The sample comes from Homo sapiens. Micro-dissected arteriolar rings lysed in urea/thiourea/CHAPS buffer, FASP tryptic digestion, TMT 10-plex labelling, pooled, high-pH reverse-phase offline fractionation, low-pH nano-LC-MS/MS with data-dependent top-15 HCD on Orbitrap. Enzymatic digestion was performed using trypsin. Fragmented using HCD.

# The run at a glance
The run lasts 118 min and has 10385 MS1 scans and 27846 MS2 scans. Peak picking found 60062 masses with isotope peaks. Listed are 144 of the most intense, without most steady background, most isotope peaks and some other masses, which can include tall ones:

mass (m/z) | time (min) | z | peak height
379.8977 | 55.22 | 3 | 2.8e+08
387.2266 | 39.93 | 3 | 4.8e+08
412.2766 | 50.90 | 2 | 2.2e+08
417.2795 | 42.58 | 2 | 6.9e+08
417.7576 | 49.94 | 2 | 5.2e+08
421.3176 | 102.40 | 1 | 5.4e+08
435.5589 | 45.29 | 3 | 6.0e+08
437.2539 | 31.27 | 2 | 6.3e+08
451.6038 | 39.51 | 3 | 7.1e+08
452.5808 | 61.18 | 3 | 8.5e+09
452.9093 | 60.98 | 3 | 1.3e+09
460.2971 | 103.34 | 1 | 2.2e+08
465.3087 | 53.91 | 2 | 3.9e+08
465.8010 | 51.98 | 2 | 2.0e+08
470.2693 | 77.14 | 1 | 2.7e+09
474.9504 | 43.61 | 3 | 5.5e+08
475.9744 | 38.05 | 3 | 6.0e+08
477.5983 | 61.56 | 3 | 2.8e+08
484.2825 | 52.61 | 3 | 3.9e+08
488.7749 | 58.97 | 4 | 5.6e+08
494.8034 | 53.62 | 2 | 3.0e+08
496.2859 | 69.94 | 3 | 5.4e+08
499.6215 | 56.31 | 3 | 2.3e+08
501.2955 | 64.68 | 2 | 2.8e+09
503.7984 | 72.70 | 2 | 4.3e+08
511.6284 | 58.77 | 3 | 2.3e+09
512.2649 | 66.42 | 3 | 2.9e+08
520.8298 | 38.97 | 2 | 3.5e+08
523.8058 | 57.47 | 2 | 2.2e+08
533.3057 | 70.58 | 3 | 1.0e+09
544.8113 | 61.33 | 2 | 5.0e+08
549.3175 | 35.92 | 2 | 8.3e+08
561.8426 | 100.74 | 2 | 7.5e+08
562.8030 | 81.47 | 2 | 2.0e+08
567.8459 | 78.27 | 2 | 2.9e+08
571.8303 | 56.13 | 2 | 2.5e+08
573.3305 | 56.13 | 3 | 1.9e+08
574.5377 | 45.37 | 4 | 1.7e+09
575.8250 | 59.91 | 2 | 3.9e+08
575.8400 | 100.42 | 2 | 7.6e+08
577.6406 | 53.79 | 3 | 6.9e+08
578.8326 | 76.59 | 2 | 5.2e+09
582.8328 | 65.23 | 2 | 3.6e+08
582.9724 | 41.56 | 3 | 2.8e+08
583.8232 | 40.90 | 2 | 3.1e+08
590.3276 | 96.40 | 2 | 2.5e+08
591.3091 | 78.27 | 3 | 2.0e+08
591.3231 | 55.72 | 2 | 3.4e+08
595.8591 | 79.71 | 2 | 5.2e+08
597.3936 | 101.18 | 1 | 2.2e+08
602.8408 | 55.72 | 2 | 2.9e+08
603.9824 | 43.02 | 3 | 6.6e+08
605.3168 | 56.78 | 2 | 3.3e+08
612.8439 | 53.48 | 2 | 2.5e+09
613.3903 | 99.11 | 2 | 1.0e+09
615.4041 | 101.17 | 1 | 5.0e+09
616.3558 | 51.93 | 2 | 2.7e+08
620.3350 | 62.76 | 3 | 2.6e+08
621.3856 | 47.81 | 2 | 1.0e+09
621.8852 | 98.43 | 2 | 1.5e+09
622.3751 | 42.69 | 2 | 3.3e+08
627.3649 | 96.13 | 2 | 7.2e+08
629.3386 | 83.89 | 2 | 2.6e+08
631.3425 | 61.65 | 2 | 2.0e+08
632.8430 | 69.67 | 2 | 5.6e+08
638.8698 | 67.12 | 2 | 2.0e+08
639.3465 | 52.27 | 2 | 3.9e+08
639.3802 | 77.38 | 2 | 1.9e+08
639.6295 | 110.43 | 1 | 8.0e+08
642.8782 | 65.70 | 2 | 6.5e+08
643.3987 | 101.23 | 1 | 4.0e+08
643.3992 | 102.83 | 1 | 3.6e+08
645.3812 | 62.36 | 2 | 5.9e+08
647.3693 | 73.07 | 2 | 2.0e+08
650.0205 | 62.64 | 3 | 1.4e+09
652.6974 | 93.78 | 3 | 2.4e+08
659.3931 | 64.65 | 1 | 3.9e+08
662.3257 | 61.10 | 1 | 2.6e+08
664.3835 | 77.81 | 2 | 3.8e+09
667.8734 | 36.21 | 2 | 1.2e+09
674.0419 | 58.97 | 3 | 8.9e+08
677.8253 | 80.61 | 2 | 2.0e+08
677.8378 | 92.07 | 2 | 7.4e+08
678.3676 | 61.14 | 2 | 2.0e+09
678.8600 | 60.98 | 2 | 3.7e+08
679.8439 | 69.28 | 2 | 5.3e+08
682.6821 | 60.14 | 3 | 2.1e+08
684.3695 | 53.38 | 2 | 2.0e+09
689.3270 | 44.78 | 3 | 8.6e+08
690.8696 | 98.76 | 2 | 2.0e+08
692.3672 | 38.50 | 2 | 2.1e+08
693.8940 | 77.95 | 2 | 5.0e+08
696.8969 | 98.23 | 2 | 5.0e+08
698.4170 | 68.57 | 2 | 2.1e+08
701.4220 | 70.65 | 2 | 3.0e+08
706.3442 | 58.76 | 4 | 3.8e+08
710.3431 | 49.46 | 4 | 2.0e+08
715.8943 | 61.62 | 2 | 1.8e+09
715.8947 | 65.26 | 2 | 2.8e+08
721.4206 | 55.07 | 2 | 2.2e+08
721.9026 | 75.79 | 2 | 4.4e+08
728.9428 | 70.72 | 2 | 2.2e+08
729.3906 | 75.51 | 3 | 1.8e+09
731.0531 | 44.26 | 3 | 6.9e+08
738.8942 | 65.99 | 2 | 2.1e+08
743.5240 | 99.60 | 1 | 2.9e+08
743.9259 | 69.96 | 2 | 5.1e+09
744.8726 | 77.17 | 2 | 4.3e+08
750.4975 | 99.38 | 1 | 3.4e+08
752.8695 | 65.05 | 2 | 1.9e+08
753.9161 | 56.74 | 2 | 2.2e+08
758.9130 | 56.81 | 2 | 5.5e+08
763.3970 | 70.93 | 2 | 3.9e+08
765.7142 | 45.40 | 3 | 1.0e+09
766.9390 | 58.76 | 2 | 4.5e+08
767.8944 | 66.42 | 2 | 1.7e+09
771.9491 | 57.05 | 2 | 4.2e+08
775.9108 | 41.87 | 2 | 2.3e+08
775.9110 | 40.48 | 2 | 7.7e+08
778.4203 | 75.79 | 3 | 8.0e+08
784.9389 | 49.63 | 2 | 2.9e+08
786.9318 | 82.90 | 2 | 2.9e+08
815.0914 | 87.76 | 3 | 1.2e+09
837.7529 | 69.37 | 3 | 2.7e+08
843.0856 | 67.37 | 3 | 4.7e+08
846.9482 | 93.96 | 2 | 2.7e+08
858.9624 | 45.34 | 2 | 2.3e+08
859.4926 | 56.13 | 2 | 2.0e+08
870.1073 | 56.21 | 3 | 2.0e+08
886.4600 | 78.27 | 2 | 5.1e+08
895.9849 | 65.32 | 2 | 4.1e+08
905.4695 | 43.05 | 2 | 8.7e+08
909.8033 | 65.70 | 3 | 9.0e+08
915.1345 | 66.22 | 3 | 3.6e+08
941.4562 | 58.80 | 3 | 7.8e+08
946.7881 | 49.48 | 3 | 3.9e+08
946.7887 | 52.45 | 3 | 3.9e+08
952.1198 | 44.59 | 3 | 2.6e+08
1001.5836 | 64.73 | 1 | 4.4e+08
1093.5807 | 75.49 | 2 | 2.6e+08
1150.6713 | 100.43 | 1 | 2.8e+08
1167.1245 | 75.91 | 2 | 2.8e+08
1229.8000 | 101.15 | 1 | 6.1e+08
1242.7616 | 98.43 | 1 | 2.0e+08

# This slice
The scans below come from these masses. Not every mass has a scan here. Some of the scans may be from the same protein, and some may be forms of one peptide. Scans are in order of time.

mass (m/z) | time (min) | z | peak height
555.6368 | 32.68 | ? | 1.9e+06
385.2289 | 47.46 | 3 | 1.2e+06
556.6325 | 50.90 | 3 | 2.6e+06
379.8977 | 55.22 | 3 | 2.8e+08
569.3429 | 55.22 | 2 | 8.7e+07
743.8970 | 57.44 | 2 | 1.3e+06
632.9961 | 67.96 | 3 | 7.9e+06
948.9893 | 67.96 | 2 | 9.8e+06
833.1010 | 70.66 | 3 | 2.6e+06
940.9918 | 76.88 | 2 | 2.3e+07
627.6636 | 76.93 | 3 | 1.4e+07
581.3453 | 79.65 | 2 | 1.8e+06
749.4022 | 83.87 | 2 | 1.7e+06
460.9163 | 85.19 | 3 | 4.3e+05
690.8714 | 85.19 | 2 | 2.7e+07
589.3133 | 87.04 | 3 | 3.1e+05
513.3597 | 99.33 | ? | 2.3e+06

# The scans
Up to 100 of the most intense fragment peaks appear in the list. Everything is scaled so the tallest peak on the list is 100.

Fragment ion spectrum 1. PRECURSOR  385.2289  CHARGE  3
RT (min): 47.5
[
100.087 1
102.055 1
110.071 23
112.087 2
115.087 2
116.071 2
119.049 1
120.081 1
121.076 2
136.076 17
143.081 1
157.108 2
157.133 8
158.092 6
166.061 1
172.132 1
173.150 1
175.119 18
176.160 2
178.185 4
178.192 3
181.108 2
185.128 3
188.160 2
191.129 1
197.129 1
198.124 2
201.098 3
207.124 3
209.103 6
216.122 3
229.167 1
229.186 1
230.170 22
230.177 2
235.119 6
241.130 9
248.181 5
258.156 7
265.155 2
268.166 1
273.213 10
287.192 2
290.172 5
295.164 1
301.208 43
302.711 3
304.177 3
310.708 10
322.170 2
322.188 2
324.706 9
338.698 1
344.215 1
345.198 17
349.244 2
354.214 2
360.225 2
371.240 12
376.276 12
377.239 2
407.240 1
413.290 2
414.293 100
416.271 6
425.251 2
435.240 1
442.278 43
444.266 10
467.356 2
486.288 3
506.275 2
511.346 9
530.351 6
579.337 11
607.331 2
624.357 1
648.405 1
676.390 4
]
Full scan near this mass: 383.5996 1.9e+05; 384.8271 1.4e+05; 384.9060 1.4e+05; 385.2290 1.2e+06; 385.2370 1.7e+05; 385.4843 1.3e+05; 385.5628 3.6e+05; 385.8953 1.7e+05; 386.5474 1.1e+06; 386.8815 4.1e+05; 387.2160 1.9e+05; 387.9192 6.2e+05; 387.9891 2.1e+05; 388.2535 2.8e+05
Suggested sequence: (+229.16)-ALPHAIM(+15.99)R
Estimated confidence: 0.98
Next best: none close
Protein: Actin, aortic smooth muscle (ACTA2, P62736) (or a close relative)
Marked peaks:
414.293  b2
442.278  y4-64
301.208  b1
110.071  imm H
230.170  cleaved tag
175.119  y1
371.240  y3-64
579.337  y5-64
273.213  a1
324.706  b4^2+
511.346  b3
157.133  int. AI-28
258.156  y2-64
158.092  y1-17
209.103  int. HA
235.119  int. PH
290.172  y5-64^2+
676.390  y6-64
185.128  int. AI
207.124  int. PH-28
360.225  b5^2+
506.275  y4
112.087  imm R-17
157.108  y1-18
181.108  int. HA-28
322.188  int. HAI
322.170  y5^2+
435.240  y3
648.405  b4

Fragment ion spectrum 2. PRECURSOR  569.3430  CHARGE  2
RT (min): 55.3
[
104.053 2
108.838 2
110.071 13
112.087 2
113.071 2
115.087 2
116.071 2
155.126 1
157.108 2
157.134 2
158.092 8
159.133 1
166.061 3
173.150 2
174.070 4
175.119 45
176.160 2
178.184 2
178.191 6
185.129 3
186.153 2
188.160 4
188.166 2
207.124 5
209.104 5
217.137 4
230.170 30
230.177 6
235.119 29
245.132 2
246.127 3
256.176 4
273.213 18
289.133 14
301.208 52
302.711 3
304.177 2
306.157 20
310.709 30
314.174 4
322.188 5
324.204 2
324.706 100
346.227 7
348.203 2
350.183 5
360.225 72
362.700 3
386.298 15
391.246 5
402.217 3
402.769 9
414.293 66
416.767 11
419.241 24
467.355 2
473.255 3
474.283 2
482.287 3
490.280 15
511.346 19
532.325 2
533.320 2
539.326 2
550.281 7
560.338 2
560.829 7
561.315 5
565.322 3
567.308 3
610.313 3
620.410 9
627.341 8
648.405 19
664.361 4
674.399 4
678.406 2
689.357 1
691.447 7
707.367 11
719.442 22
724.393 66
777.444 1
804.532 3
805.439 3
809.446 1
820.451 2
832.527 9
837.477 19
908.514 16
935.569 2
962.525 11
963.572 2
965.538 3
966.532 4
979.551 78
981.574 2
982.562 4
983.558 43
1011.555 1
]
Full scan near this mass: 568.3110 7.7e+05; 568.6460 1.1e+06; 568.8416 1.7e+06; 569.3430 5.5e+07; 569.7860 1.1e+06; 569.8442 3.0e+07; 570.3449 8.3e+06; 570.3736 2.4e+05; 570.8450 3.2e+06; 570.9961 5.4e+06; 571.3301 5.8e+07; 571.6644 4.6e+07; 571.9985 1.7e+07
Relative to scan 1, the neutral mass is about 15.99 Da lighter. The peaks in common include scan 1's b1, b2, b3, b4, b4^2+, b5^2+ and y1. Moved by the same mass, divided by the ion's charge: that scan's y3 to 419.241, y4 to 490.280, y5^2+ to 314.174.
Suggested sequence: (+229.16)-ALPHAIMR
Estimated confidence: 0.99
Next best: none close
Protein: Actin, aortic smooth muscle (ACTA2, P62736) (or a close relative)
Marked peaks:
324.706  b4^2+
360.225  b5^2+
724.393  y6
414.293  b2
301.208  b1
175.119  y1
230.170  cleaved tag
235.119  int. PH
419.241  y3
719.442  b5
306.157  y2
837.477  y7
511.346  b3
648.405  b4
273.213  a1
490.280  y4
386.298  a2
289.133  y2-17
110.071  imm H
707.367  y6-17
416.767  b6^2+
832.527  b6
620.410  a4
627.341  y5
158.092  y1-17
691.447  a5
550.281  int. PHAIM
560.829  p-17^2+
209.104  int. HA
207.124  int. PH-28
322.188  int. HAI
314.174  y5^2+
217.137  int. IM-28
610.313  y5-17
402.217  y3-17
185.129  int. AI
804.532  a6
362.700  y6^2+
473.255  y4-17
482.287  b7^2+
820.451  y7-17
245.132  int. IM
157.134  int. AI-28
157.108  y1-18
112.087  imm R-17
560.338  p-18^2+
348.203  int. LPH
963.572  b7
935.569  a7
104.053  imm M

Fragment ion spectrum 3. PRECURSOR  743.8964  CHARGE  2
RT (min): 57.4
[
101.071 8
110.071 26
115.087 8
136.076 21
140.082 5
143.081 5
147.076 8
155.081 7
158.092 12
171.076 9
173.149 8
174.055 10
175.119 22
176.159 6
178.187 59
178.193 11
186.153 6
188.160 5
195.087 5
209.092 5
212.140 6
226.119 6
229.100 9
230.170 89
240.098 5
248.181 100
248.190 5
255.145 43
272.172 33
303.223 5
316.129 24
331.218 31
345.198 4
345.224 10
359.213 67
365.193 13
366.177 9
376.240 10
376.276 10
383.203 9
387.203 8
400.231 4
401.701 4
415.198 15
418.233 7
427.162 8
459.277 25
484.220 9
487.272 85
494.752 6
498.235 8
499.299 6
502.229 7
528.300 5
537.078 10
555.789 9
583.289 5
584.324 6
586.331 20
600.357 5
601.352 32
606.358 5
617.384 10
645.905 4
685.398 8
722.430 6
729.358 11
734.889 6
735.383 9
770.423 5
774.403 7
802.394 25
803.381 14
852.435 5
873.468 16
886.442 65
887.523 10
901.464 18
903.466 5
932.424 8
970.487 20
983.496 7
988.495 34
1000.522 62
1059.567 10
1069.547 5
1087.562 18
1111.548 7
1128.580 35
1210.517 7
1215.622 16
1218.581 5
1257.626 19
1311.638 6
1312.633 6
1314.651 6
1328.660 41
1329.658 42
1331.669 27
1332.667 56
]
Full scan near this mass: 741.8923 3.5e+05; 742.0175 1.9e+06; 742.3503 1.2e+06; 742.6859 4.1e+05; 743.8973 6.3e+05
Suggested sequence: (+229.16)-EQPW(+31.99)VSVQPR
Estimated confidence: 0.90
Next best: none close
Protein: Cytoplasmic dynein 1 heavy chain 1 (DYNC1H1, Q14204)
Marked peaks:
230.170  cleaved tag
487.272  b2
359.213  b1
886.442  y7-17
1000.522  y8
255.145  y2-17
1128.580  y9
988.495  b6
272.172  y2
331.218  a1
802.394  b4
459.277  a2
316.129  int. PW(+31.99)
175.119  y1
586.331  y5
970.487  b6-18
1087.562  b7
901.464  b5
1215.622  b8
873.468  a5
415.198  int. PW(+31.99)V
158.092  y1-17
729.358  int. PW(+31.99)VSVQ
1059.567  a7
735.383  p-17^2+
383.203  y3-17
555.789  y9-18^2+
101.071  imm Q
685.398  y6
1111.548  y9-17
983.496  y8-17
502.229  int. PW(+31.99)VS
774.403  a4
734.889  p-18^2+
584.324  b3
499.299  y4
226.119  int. QP
1069.547  b7-18
903.466  y7
400.231  y3

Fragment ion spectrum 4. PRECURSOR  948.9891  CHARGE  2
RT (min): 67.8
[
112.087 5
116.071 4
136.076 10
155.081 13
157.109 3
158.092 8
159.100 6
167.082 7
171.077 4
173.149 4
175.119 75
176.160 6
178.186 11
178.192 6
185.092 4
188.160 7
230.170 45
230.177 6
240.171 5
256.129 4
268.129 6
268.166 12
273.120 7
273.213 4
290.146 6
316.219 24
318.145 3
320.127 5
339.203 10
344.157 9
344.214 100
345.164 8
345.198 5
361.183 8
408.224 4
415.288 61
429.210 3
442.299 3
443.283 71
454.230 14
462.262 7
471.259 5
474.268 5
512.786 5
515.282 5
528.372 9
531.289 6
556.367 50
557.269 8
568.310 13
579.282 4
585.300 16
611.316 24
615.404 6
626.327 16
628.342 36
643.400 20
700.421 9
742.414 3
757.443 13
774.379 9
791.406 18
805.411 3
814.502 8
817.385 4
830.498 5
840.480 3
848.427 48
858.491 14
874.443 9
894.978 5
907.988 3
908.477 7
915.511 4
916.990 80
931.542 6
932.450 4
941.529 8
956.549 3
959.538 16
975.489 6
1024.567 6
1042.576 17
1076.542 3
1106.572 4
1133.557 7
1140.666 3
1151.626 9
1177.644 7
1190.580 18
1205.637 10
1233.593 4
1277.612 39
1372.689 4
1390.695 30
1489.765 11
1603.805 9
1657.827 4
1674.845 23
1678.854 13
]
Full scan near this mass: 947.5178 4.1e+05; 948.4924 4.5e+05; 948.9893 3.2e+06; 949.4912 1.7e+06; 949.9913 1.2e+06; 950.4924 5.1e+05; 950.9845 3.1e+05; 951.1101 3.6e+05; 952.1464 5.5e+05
Suggested sequence: (+229.16)-NVLSGGTTM(+15.99)YPGIADR
Estimated confidence: 0.99
Next best: none close
Protein: Actin, aortic smooth muscle (ACTA2, P62736) (or a close relative)
Marked peaks:
344.214  b1
916.990  p-64^2+
175.119  y1
443.283  b2
415.288  a2
556.367  b3
230.170  cleaved tag
1277.612  y13-64
628.342  y6
1390.695  y14-64
611.316  y6-17
316.219  a1
643.400  b4
1190.580  y12-64
791.406  y7
1042.576  b9-64
959.538  b8
454.230  int. PGIAD
858.491  b7
155.081  int. PG
757.443  b6
268.166  int. PGI
1489.765  y15-64
136.076  imm Y
339.203  int. PGIA
1205.637  b10-64
874.443  y8-64
528.372  a3
700.421  b5
344.157  y3-17
774.379  y7-17
361.183  y3
158.092  y1-17
941.529  b8-18
273.120  y2-17
1133.557  y11-64
931.542  a8
975.489  y9-64
615.404  a4
290.146  y2
531.289  y5
474.268  y4
112.087  imm R-17
830.498  a7
1106.572  b9
1076.542  y10-64
840.480  b7-18
157.109  y1-18
318.145  int. YPG

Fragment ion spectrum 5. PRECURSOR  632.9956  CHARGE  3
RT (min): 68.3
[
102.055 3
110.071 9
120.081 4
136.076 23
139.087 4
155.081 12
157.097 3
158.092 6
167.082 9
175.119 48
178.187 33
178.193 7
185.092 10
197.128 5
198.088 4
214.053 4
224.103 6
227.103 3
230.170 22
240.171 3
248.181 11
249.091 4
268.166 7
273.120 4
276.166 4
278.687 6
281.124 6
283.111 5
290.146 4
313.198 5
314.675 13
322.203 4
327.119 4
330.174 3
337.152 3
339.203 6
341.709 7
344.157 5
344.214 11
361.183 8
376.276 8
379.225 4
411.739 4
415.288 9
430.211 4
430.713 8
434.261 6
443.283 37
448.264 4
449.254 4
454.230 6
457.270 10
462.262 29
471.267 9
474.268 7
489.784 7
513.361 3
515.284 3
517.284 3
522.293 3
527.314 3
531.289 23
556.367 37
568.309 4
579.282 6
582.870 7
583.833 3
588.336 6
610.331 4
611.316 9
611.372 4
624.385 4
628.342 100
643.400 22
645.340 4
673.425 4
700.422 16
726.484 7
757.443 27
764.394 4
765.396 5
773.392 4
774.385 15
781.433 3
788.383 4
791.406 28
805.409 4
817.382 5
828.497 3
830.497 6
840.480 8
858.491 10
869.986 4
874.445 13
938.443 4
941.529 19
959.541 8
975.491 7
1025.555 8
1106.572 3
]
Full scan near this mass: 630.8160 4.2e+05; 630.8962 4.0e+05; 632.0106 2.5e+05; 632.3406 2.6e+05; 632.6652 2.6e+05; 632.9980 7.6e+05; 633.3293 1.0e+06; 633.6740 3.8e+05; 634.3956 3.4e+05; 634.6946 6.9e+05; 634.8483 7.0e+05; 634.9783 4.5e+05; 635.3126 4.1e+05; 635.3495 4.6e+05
Same neutral mass as scan 4, in a different charge state and at about the same time. Recurring here: scan 4's b9, y1, y2, y3, y4, y5, y6 and y7.
Suggested sequence: (+229.16)-NVLSGGTTM(+15.99)YPGIADR
Estimated confidence: 0.99
Next best: none close
Protein: Actin, aortic smooth muscle (ACTA2, P62736) (or a close relative)
Marked peaks:
628.342  y6
175.119  y1
443.283  b2
556.367  b3
791.406  y7
757.443  b6
531.289  y5
136.076  imm Y
643.400  b4
230.170  cleaved tag
941.529  b8-18
700.422  b5
774.385  y7-17
314.675  y6^2+
874.445  y8-64
155.081  int. PG
344.214  b1
858.491  b7
415.288  a2
611.316  y6-17
361.183  y3
840.480  b7-18
959.541  b8
268.166  int. PGI
975.491  y9-64
474.268  y4
158.092  y1-17
339.203  int. PGIA
830.497  a7
454.230  int. PGIAD
344.157  y3-17
610.331  y6-18
938.443  y8
773.392  y7-18
290.146  y2
273.120  y2-17
249.091  int. TM(+15.99)
1106.572  b9

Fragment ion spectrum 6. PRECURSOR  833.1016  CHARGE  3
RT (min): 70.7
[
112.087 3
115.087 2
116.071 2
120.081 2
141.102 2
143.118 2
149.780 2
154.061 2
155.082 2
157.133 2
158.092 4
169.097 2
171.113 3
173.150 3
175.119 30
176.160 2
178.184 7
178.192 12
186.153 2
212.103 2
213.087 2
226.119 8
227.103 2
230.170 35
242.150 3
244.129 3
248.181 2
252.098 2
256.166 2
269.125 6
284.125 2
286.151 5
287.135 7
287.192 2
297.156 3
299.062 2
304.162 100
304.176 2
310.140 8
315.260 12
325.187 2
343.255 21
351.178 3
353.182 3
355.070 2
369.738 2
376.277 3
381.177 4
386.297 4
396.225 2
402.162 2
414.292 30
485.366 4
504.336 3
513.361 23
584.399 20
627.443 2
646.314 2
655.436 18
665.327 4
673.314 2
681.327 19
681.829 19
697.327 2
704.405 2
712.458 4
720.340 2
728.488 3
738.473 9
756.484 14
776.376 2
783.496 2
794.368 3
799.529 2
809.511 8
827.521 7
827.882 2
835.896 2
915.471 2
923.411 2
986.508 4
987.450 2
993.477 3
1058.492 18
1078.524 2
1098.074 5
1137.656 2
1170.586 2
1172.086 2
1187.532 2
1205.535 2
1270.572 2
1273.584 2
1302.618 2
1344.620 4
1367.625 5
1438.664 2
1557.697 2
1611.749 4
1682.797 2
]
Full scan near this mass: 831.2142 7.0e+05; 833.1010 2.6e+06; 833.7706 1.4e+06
Suggested sequence: (+229.16)-LAVAATAPPDAPNREEVFDER
Estimated confidence: 0.99
Next best: none close
Protein: Vinculin (VCL, P18206)
Marked peaks:
304.162  y2
230.170  cleaved tag
175.119  y1
414.292  b2
513.361  b3
343.255  b1
584.399  b4
681.829  y11^2+ isotope
681.327  y11^2+
655.436  b5
756.484  b6
315.260  a1
738.473  b6-18
310.140  int. PPD
809.511  b7-18
226.119  int. AAT-18
827.521  b7
287.135  y2-17
286.151  y2-18
485.366  a3
381.177  int. APPD
386.297  a2
1344.620  y11-17
158.092  y1-17
665.327  y5
794.368  y6
728.488  a6
242.150  int. AVA
112.087  imm R-17
171.113  int. AV
244.129  int. AAT
284.125  int. PDA
1273.584  y10-17
120.081  imm F
923.411  y7
627.443  a5
212.103  int. PN
141.102  int. AP-28
799.529  a7
402.162  y3-17
835.896  y14^2+
213.087  int. PD
169.097  int. AP
143.118  int. AV-28

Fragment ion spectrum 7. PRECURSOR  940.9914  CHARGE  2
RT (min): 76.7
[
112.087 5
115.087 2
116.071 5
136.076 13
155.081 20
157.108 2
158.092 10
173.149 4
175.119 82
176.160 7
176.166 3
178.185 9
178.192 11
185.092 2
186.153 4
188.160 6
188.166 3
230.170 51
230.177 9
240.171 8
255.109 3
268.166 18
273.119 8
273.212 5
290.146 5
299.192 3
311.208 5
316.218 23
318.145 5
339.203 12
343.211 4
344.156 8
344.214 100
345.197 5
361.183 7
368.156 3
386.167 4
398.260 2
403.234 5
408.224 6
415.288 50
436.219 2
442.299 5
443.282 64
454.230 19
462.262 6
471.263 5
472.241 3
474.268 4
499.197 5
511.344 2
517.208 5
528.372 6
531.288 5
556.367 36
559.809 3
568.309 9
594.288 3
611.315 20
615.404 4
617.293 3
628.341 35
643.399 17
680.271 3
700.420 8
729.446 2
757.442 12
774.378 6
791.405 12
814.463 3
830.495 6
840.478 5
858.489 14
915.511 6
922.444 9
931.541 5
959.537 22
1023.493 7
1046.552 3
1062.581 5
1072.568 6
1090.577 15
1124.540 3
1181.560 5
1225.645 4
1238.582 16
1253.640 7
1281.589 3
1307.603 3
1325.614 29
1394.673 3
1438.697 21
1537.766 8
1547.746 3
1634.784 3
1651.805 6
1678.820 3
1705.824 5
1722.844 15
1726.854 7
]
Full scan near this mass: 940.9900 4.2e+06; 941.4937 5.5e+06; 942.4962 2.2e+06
Against scan 4, this peptide measures about 16.00 Da lighter. Shared peaks include that scan's b8, y1, y2, y3, y4, y5, y6 and y7. Moved by the same mass: scan 4's b9 to 1090.577.
Suggested sequence: (+229.16)-NVLSGGTTMYPGIADR
Estimated confidence: 0.99
Next best: none close
Protein: Actin, aortic smooth muscle (ACTA2, P62736) (or a close relative)
Marked peaks:
344.214  b1
175.119  y1
443.282  b2
230.170  cleaved tag
415.288  a2
556.367  b3
628.341  y6
1325.614  y13
316.218  a1
959.537  b8
1438.697  y14
155.081  int. PG
611.315  y6-17
454.230  int. PGIAD
268.166  int. PGI
643.399  b4
1238.582  y12
1090.577  b9
858.489  b7
136.076  imm Y
339.203  int. PGIA
757.442  b6
791.405  y7
158.092  y1-17
922.444  y8
344.156  y3-17
273.119  y2-17
700.420  b5
1537.766  y15
361.183  y3
1023.493  y9
1253.640  b10
830.495  a7
528.372  a3
774.378  y7-17
1072.568  b9-18
318.145  int. YPG
1062.581  a9
931.541  a8
1181.560  y11
531.288  y5
290.146  y2
112.087  imm R-17
840.478  b7-18
474.268  y4
615.404  a4
1225.645  a10
1124.540  y10
1307.603  y13-18
157.108  y1-18
729.446  a6

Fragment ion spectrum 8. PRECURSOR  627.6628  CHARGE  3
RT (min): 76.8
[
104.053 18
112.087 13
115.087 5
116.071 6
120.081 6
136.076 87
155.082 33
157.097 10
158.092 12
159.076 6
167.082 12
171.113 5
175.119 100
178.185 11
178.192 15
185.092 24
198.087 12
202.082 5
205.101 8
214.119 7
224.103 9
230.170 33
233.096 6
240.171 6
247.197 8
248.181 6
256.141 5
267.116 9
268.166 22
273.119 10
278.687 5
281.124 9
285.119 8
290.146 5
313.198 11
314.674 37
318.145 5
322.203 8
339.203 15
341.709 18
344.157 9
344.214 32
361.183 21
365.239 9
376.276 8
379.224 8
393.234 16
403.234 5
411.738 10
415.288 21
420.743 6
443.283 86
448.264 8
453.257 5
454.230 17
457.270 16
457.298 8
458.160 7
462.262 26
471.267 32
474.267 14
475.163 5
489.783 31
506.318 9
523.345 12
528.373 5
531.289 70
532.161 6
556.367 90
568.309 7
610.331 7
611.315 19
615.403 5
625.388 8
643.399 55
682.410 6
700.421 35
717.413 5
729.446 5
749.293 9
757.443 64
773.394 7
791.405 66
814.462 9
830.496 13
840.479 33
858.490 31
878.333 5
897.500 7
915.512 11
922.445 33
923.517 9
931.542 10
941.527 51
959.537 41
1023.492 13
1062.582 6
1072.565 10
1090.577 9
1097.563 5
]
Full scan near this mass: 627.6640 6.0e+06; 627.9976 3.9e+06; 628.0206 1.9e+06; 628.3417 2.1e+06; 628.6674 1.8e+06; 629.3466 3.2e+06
Same neutral mass as scan 7, at another charge and at about the same time. Recurring here: that scan's y1, y2, y3, y4, y5, y7, y8 and y9.
Suggested sequence: (+229.16)-NVLSGGTTMYPGIADR
Estimated confidence: 0.99
Next best: none close
Protein: Actin, aortic smooth muscle (ACTA2, P62736) (or a close relative)
Marked peaks:
175.119  y1
556.367  b3
136.076  imm Y
443.283  b2
531.289  y5
791.405  y7
757.443  b6
643.399  b4
941.527  b8-18
959.537  b8
314.674  y6^2+
700.421  b5
840.479  b7-18
230.170  cleaved tag
922.445  y8
155.082  int. PG
344.214  b1
858.490  b7
268.166  int. PGI
415.288  a2
361.183  y3
611.315  y6-17
104.053  imm M
454.230  int. PGIAD
339.203  int. PGIA
474.267  y4
112.087  imm R-17
1023.492  y9
830.496  a7
158.092  y1-17
273.119  y2-17
931.542  a8
1072.565  b9-18
1090.577  b9
344.157  y3-17
625.388  b4-18
205.101  int. TM-28
773.394  y7-18
610.331  y6-18
233.096  int. TM
1062.582  a9
682.410  b5-18
159.076  int. GT
202.082  int. SGG
318.145  int. YPG
290.146  y2
615.403  a4
729.446  a6
528.373  a3
171.113  int. GI

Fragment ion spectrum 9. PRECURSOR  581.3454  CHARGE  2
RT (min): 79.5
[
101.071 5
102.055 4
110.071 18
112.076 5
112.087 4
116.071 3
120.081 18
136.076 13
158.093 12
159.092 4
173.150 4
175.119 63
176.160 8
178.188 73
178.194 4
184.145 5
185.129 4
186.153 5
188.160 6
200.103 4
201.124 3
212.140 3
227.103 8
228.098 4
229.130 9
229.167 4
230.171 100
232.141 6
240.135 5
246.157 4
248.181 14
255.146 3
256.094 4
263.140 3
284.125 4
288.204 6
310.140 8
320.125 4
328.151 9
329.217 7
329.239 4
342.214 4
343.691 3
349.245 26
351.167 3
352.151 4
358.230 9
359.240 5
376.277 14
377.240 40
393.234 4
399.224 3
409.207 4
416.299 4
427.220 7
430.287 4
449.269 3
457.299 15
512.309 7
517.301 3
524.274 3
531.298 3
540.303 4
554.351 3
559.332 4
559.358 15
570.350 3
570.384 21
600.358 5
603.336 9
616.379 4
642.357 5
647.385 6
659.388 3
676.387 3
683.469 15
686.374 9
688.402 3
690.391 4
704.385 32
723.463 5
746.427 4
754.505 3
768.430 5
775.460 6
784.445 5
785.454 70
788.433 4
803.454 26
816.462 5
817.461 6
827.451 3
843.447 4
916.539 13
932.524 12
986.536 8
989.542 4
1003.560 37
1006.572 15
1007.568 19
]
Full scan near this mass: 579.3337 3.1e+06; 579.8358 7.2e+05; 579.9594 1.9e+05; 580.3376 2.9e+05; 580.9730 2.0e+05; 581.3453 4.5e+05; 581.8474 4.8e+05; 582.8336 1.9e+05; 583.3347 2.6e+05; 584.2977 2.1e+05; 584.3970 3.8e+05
Suggested sequence: (+229.16)-FPETVLAR
Estimated confidence: 0.99
Next best: none close
Protein: ADP-ribosyl cyclase/cyclic ADP-ribose hydrolase 1 (CD38, P28907)
Marked peaks:
230.171  cleaved tag
785.454  y7
175.119  y1
377.240  b1
704.385  b4
803.454  b5
349.245  a1
120.081  imm F
559.358  y5
916.539  b6
158.093  y1-17
328.151  int. PET
686.374  b4-18
229.130  y2-17
603.336  b3
310.140  int. PET-18
427.220  int. PETV
775.460  a5
359.240  y3
768.430  y7-17
393.234  y7^2+
102.055  imm E
112.087  imm R-17
540.303  int. PETVL
246.157  y2
342.214  y3-17
676.387  a4
688.402  y6

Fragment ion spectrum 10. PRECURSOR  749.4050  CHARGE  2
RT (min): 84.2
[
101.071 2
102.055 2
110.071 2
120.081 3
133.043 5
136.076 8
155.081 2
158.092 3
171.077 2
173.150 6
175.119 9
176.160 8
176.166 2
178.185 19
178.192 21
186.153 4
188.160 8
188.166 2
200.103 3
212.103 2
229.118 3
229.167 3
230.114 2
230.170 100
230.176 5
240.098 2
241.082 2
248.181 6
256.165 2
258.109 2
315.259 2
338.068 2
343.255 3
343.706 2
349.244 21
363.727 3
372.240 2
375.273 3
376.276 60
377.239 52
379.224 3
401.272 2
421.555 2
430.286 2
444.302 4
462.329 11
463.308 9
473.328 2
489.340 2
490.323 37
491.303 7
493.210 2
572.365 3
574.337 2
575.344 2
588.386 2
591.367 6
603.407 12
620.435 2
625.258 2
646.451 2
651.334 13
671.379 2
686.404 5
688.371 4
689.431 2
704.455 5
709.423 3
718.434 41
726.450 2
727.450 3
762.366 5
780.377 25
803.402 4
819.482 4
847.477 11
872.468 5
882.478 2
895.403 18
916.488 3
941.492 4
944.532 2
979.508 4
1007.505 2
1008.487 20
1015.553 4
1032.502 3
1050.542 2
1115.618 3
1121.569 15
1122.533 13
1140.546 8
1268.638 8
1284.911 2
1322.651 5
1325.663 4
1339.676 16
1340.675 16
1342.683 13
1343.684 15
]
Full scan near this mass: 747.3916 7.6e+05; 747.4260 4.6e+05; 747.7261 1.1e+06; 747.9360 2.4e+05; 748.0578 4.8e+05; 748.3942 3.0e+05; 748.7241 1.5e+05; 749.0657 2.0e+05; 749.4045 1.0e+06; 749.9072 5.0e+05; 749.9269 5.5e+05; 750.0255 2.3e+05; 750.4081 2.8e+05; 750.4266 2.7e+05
Suggested sequence: (+229.16)-FILDEC(+57.02)DK(+229.16)
Estimated confidence: 0.99
Next best: none close
Protein: Spliceosome RNA helicase DDX39B (DDX39B, Q13838)
Marked peaks:
230.170  cleaved tag
376.276  y1
377.239  b1
718.434  b4
490.323  b2
780.377  y4
349.244  a1
1008.487  y6
895.403  y5
1121.569  y7
1122.533  b7
651.334  y3
603.407  b3
847.477  b5
462.329  a2
491.303  y2
133.043  imm C(cam)
762.366  y4-18
819.482  a5
979.508  a6
120.081  imm F
229.118  int. LD
1007.505  b6
102.055  imm E

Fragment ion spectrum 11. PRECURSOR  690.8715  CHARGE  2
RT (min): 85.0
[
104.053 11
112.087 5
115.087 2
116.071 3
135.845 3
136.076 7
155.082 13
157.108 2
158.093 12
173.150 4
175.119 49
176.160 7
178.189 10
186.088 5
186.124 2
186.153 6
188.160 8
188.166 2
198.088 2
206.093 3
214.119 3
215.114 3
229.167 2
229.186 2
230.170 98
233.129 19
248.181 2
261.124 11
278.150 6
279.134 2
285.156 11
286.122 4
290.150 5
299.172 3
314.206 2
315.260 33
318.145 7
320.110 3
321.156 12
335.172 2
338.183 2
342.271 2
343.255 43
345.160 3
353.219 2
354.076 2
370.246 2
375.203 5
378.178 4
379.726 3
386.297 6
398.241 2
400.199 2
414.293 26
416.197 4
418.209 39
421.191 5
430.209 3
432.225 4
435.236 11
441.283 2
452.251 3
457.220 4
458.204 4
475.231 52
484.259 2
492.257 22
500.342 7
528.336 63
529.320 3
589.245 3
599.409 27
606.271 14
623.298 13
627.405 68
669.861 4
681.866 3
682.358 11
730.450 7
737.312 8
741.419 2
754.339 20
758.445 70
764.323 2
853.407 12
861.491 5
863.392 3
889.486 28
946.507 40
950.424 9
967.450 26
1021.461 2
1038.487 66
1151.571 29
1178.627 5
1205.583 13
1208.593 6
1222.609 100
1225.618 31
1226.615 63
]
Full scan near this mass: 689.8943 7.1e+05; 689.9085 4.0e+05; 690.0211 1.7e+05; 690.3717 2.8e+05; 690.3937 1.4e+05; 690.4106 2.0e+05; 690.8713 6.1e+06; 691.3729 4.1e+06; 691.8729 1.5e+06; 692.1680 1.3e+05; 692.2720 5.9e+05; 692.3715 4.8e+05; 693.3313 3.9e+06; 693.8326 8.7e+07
Suggested sequence: (+229.16)-LANVMMGPYR
Estimated confidence: 0.99
Next best: none close
Protein: Vinculin (VCL, P18206)
Marked peaks:
230.170  cleaved tag
758.445  b5
627.405  b4
1038.487  y9
528.336  b3
475.231  y4-17
175.119  y1
343.255  b1
946.507  b7
418.209  y3-17
315.260  a1
889.486  b6
599.409  a4
414.293  b2
967.450  y8
492.257  y4
754.339  y6
233.129  int. PY-28
606.271  y5-17
623.298  y5
155.082  int. GP
321.156  y2-17
853.407  y7
158.093  y1-17
435.236  y3
682.358  p-17^2+
104.053  imm M
285.156  int. ANV
261.124  int. PY
950.424  y8-17
737.312  y6-17
730.450  a5
136.076  imm Y
318.145  int. GPY
500.342  a3
386.297  a2
861.491  a6
186.088  int. AN
112.087  imm R-17
416.197  int. ANVM
286.122  int. MGP
681.866  p-18^2+
345.160  int. NVM
214.119  int. NV
320.110  int. MMG
157.108  y1-18
741.419  b5-17
1021.461  y9-17
338.183  y2
186.124  int. NV-28

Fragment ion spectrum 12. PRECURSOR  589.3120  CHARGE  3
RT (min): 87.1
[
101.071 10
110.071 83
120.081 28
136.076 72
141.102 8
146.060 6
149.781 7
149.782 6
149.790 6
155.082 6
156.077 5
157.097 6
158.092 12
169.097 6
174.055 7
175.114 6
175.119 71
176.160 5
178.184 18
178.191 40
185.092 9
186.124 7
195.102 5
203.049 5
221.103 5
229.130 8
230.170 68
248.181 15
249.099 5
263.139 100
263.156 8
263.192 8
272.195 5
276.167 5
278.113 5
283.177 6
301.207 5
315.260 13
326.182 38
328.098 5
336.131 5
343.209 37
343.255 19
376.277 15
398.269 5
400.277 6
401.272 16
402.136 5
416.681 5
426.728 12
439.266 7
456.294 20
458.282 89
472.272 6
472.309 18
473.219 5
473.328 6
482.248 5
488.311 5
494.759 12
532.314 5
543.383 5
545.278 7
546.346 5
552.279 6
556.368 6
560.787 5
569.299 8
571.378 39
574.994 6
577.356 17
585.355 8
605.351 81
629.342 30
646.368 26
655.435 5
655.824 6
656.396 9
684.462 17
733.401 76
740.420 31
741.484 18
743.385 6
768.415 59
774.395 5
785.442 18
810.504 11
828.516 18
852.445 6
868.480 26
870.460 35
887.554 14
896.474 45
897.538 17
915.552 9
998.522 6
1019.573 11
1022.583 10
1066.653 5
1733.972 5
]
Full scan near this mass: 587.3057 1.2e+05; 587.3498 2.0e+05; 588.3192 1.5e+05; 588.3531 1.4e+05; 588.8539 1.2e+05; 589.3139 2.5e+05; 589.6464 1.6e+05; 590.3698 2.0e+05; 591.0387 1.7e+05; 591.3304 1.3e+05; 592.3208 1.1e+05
Suggested sequence: (+229.16)-LDFYQHSW(+3.99)LPAR
Estimated confidence: 0.90
Next best: none close
Protein: MYG1 exonuclease (MYG1, Q9HB07)
Marked peaks:
458.282  b2
110.071  imm H
605.351  b3
733.401  y6
136.076  imm Y
175.119  y1
230.170  cleaved tag
768.415  b4
896.474  b5
326.182  y3-17
343.209  y3
870.460  y7
740.420  a4
629.342  y5-17
120.081  imm F
868.480  a5
646.368  y5
456.294  y4
343.255  b1
577.356  a3
315.260  a1
158.092  y1-17
426.728  y7-18^2+
101.071  imm Q
229.130  y2-17
141.102  int. PA-28
439.266  y4-17
852.445  y7-18
998.522  y8
655.824  b8^2+
169.097  int. PA
552.279  b7-17^2+
560.787  b7^2+
278.113  int. SW(+3.99)

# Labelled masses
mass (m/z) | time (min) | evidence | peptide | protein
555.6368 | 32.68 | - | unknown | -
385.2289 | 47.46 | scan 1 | (+229.16)-ALPHAIM(+15.99)R | ACTA2 (or a close relative)
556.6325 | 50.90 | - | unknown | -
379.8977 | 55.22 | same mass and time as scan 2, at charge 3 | (+229.16)-ALPHAIMR | ACTA2 (or a close relative)
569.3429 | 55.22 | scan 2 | (+229.16)-ALPHAIMR | ACTA2 (or a close relative)
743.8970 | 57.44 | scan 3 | (+229.16)-EQPW(+31.99)VSVQPR | DYNC1H1
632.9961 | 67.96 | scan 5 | (+229.16)-NVLSGGTTM(+15.99)YPGIADR | ACTA2 (or a close relative)
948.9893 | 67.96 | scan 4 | (+229.16)-NVLSGGTTM(+15.99)YPGIADR | ACTA2 (or a close relative)
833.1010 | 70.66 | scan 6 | (+229.16)-LAVAATAPPDAPNREEVFDER | VCL
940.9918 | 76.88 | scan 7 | (+229.16)-NVLSGGTTMYPGIADR | ACTA2 (or a close relative)
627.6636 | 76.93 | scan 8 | (+229.16)-NVLSGGTTMYPGIADR | ACTA2 (or a close relative)
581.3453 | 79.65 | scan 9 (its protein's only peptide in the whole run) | (+229.16)-FPETVLAR | CD38 (rests on one peptide)
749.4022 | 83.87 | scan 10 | (+229.16)-FILDEC(+57.02)DK(+229.16) | DDX39B
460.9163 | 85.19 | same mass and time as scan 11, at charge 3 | (+229.16)-LANVMMGPYR | VCL
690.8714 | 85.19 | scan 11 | (+229.16)-LANVMMGPYR | VCL
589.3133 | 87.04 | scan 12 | (+229.16)-LDFYQHSW(+3.99)LPAR | MYG1
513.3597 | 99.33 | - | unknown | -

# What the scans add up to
- Scans 1, 2, 4, 5, 7 and 8: 2 peptides of Actin, aortic smooth muscle (ACTA2, P62736). These scans cover residues 172-179 and 299-314 of its 377 residues. Each could also come from a close relative.
- Scans 6 and 11: 2 peptides of Vinculin (VCL, P18206). These scans cover residues 529-538 and 609-629 of its 1134 residues.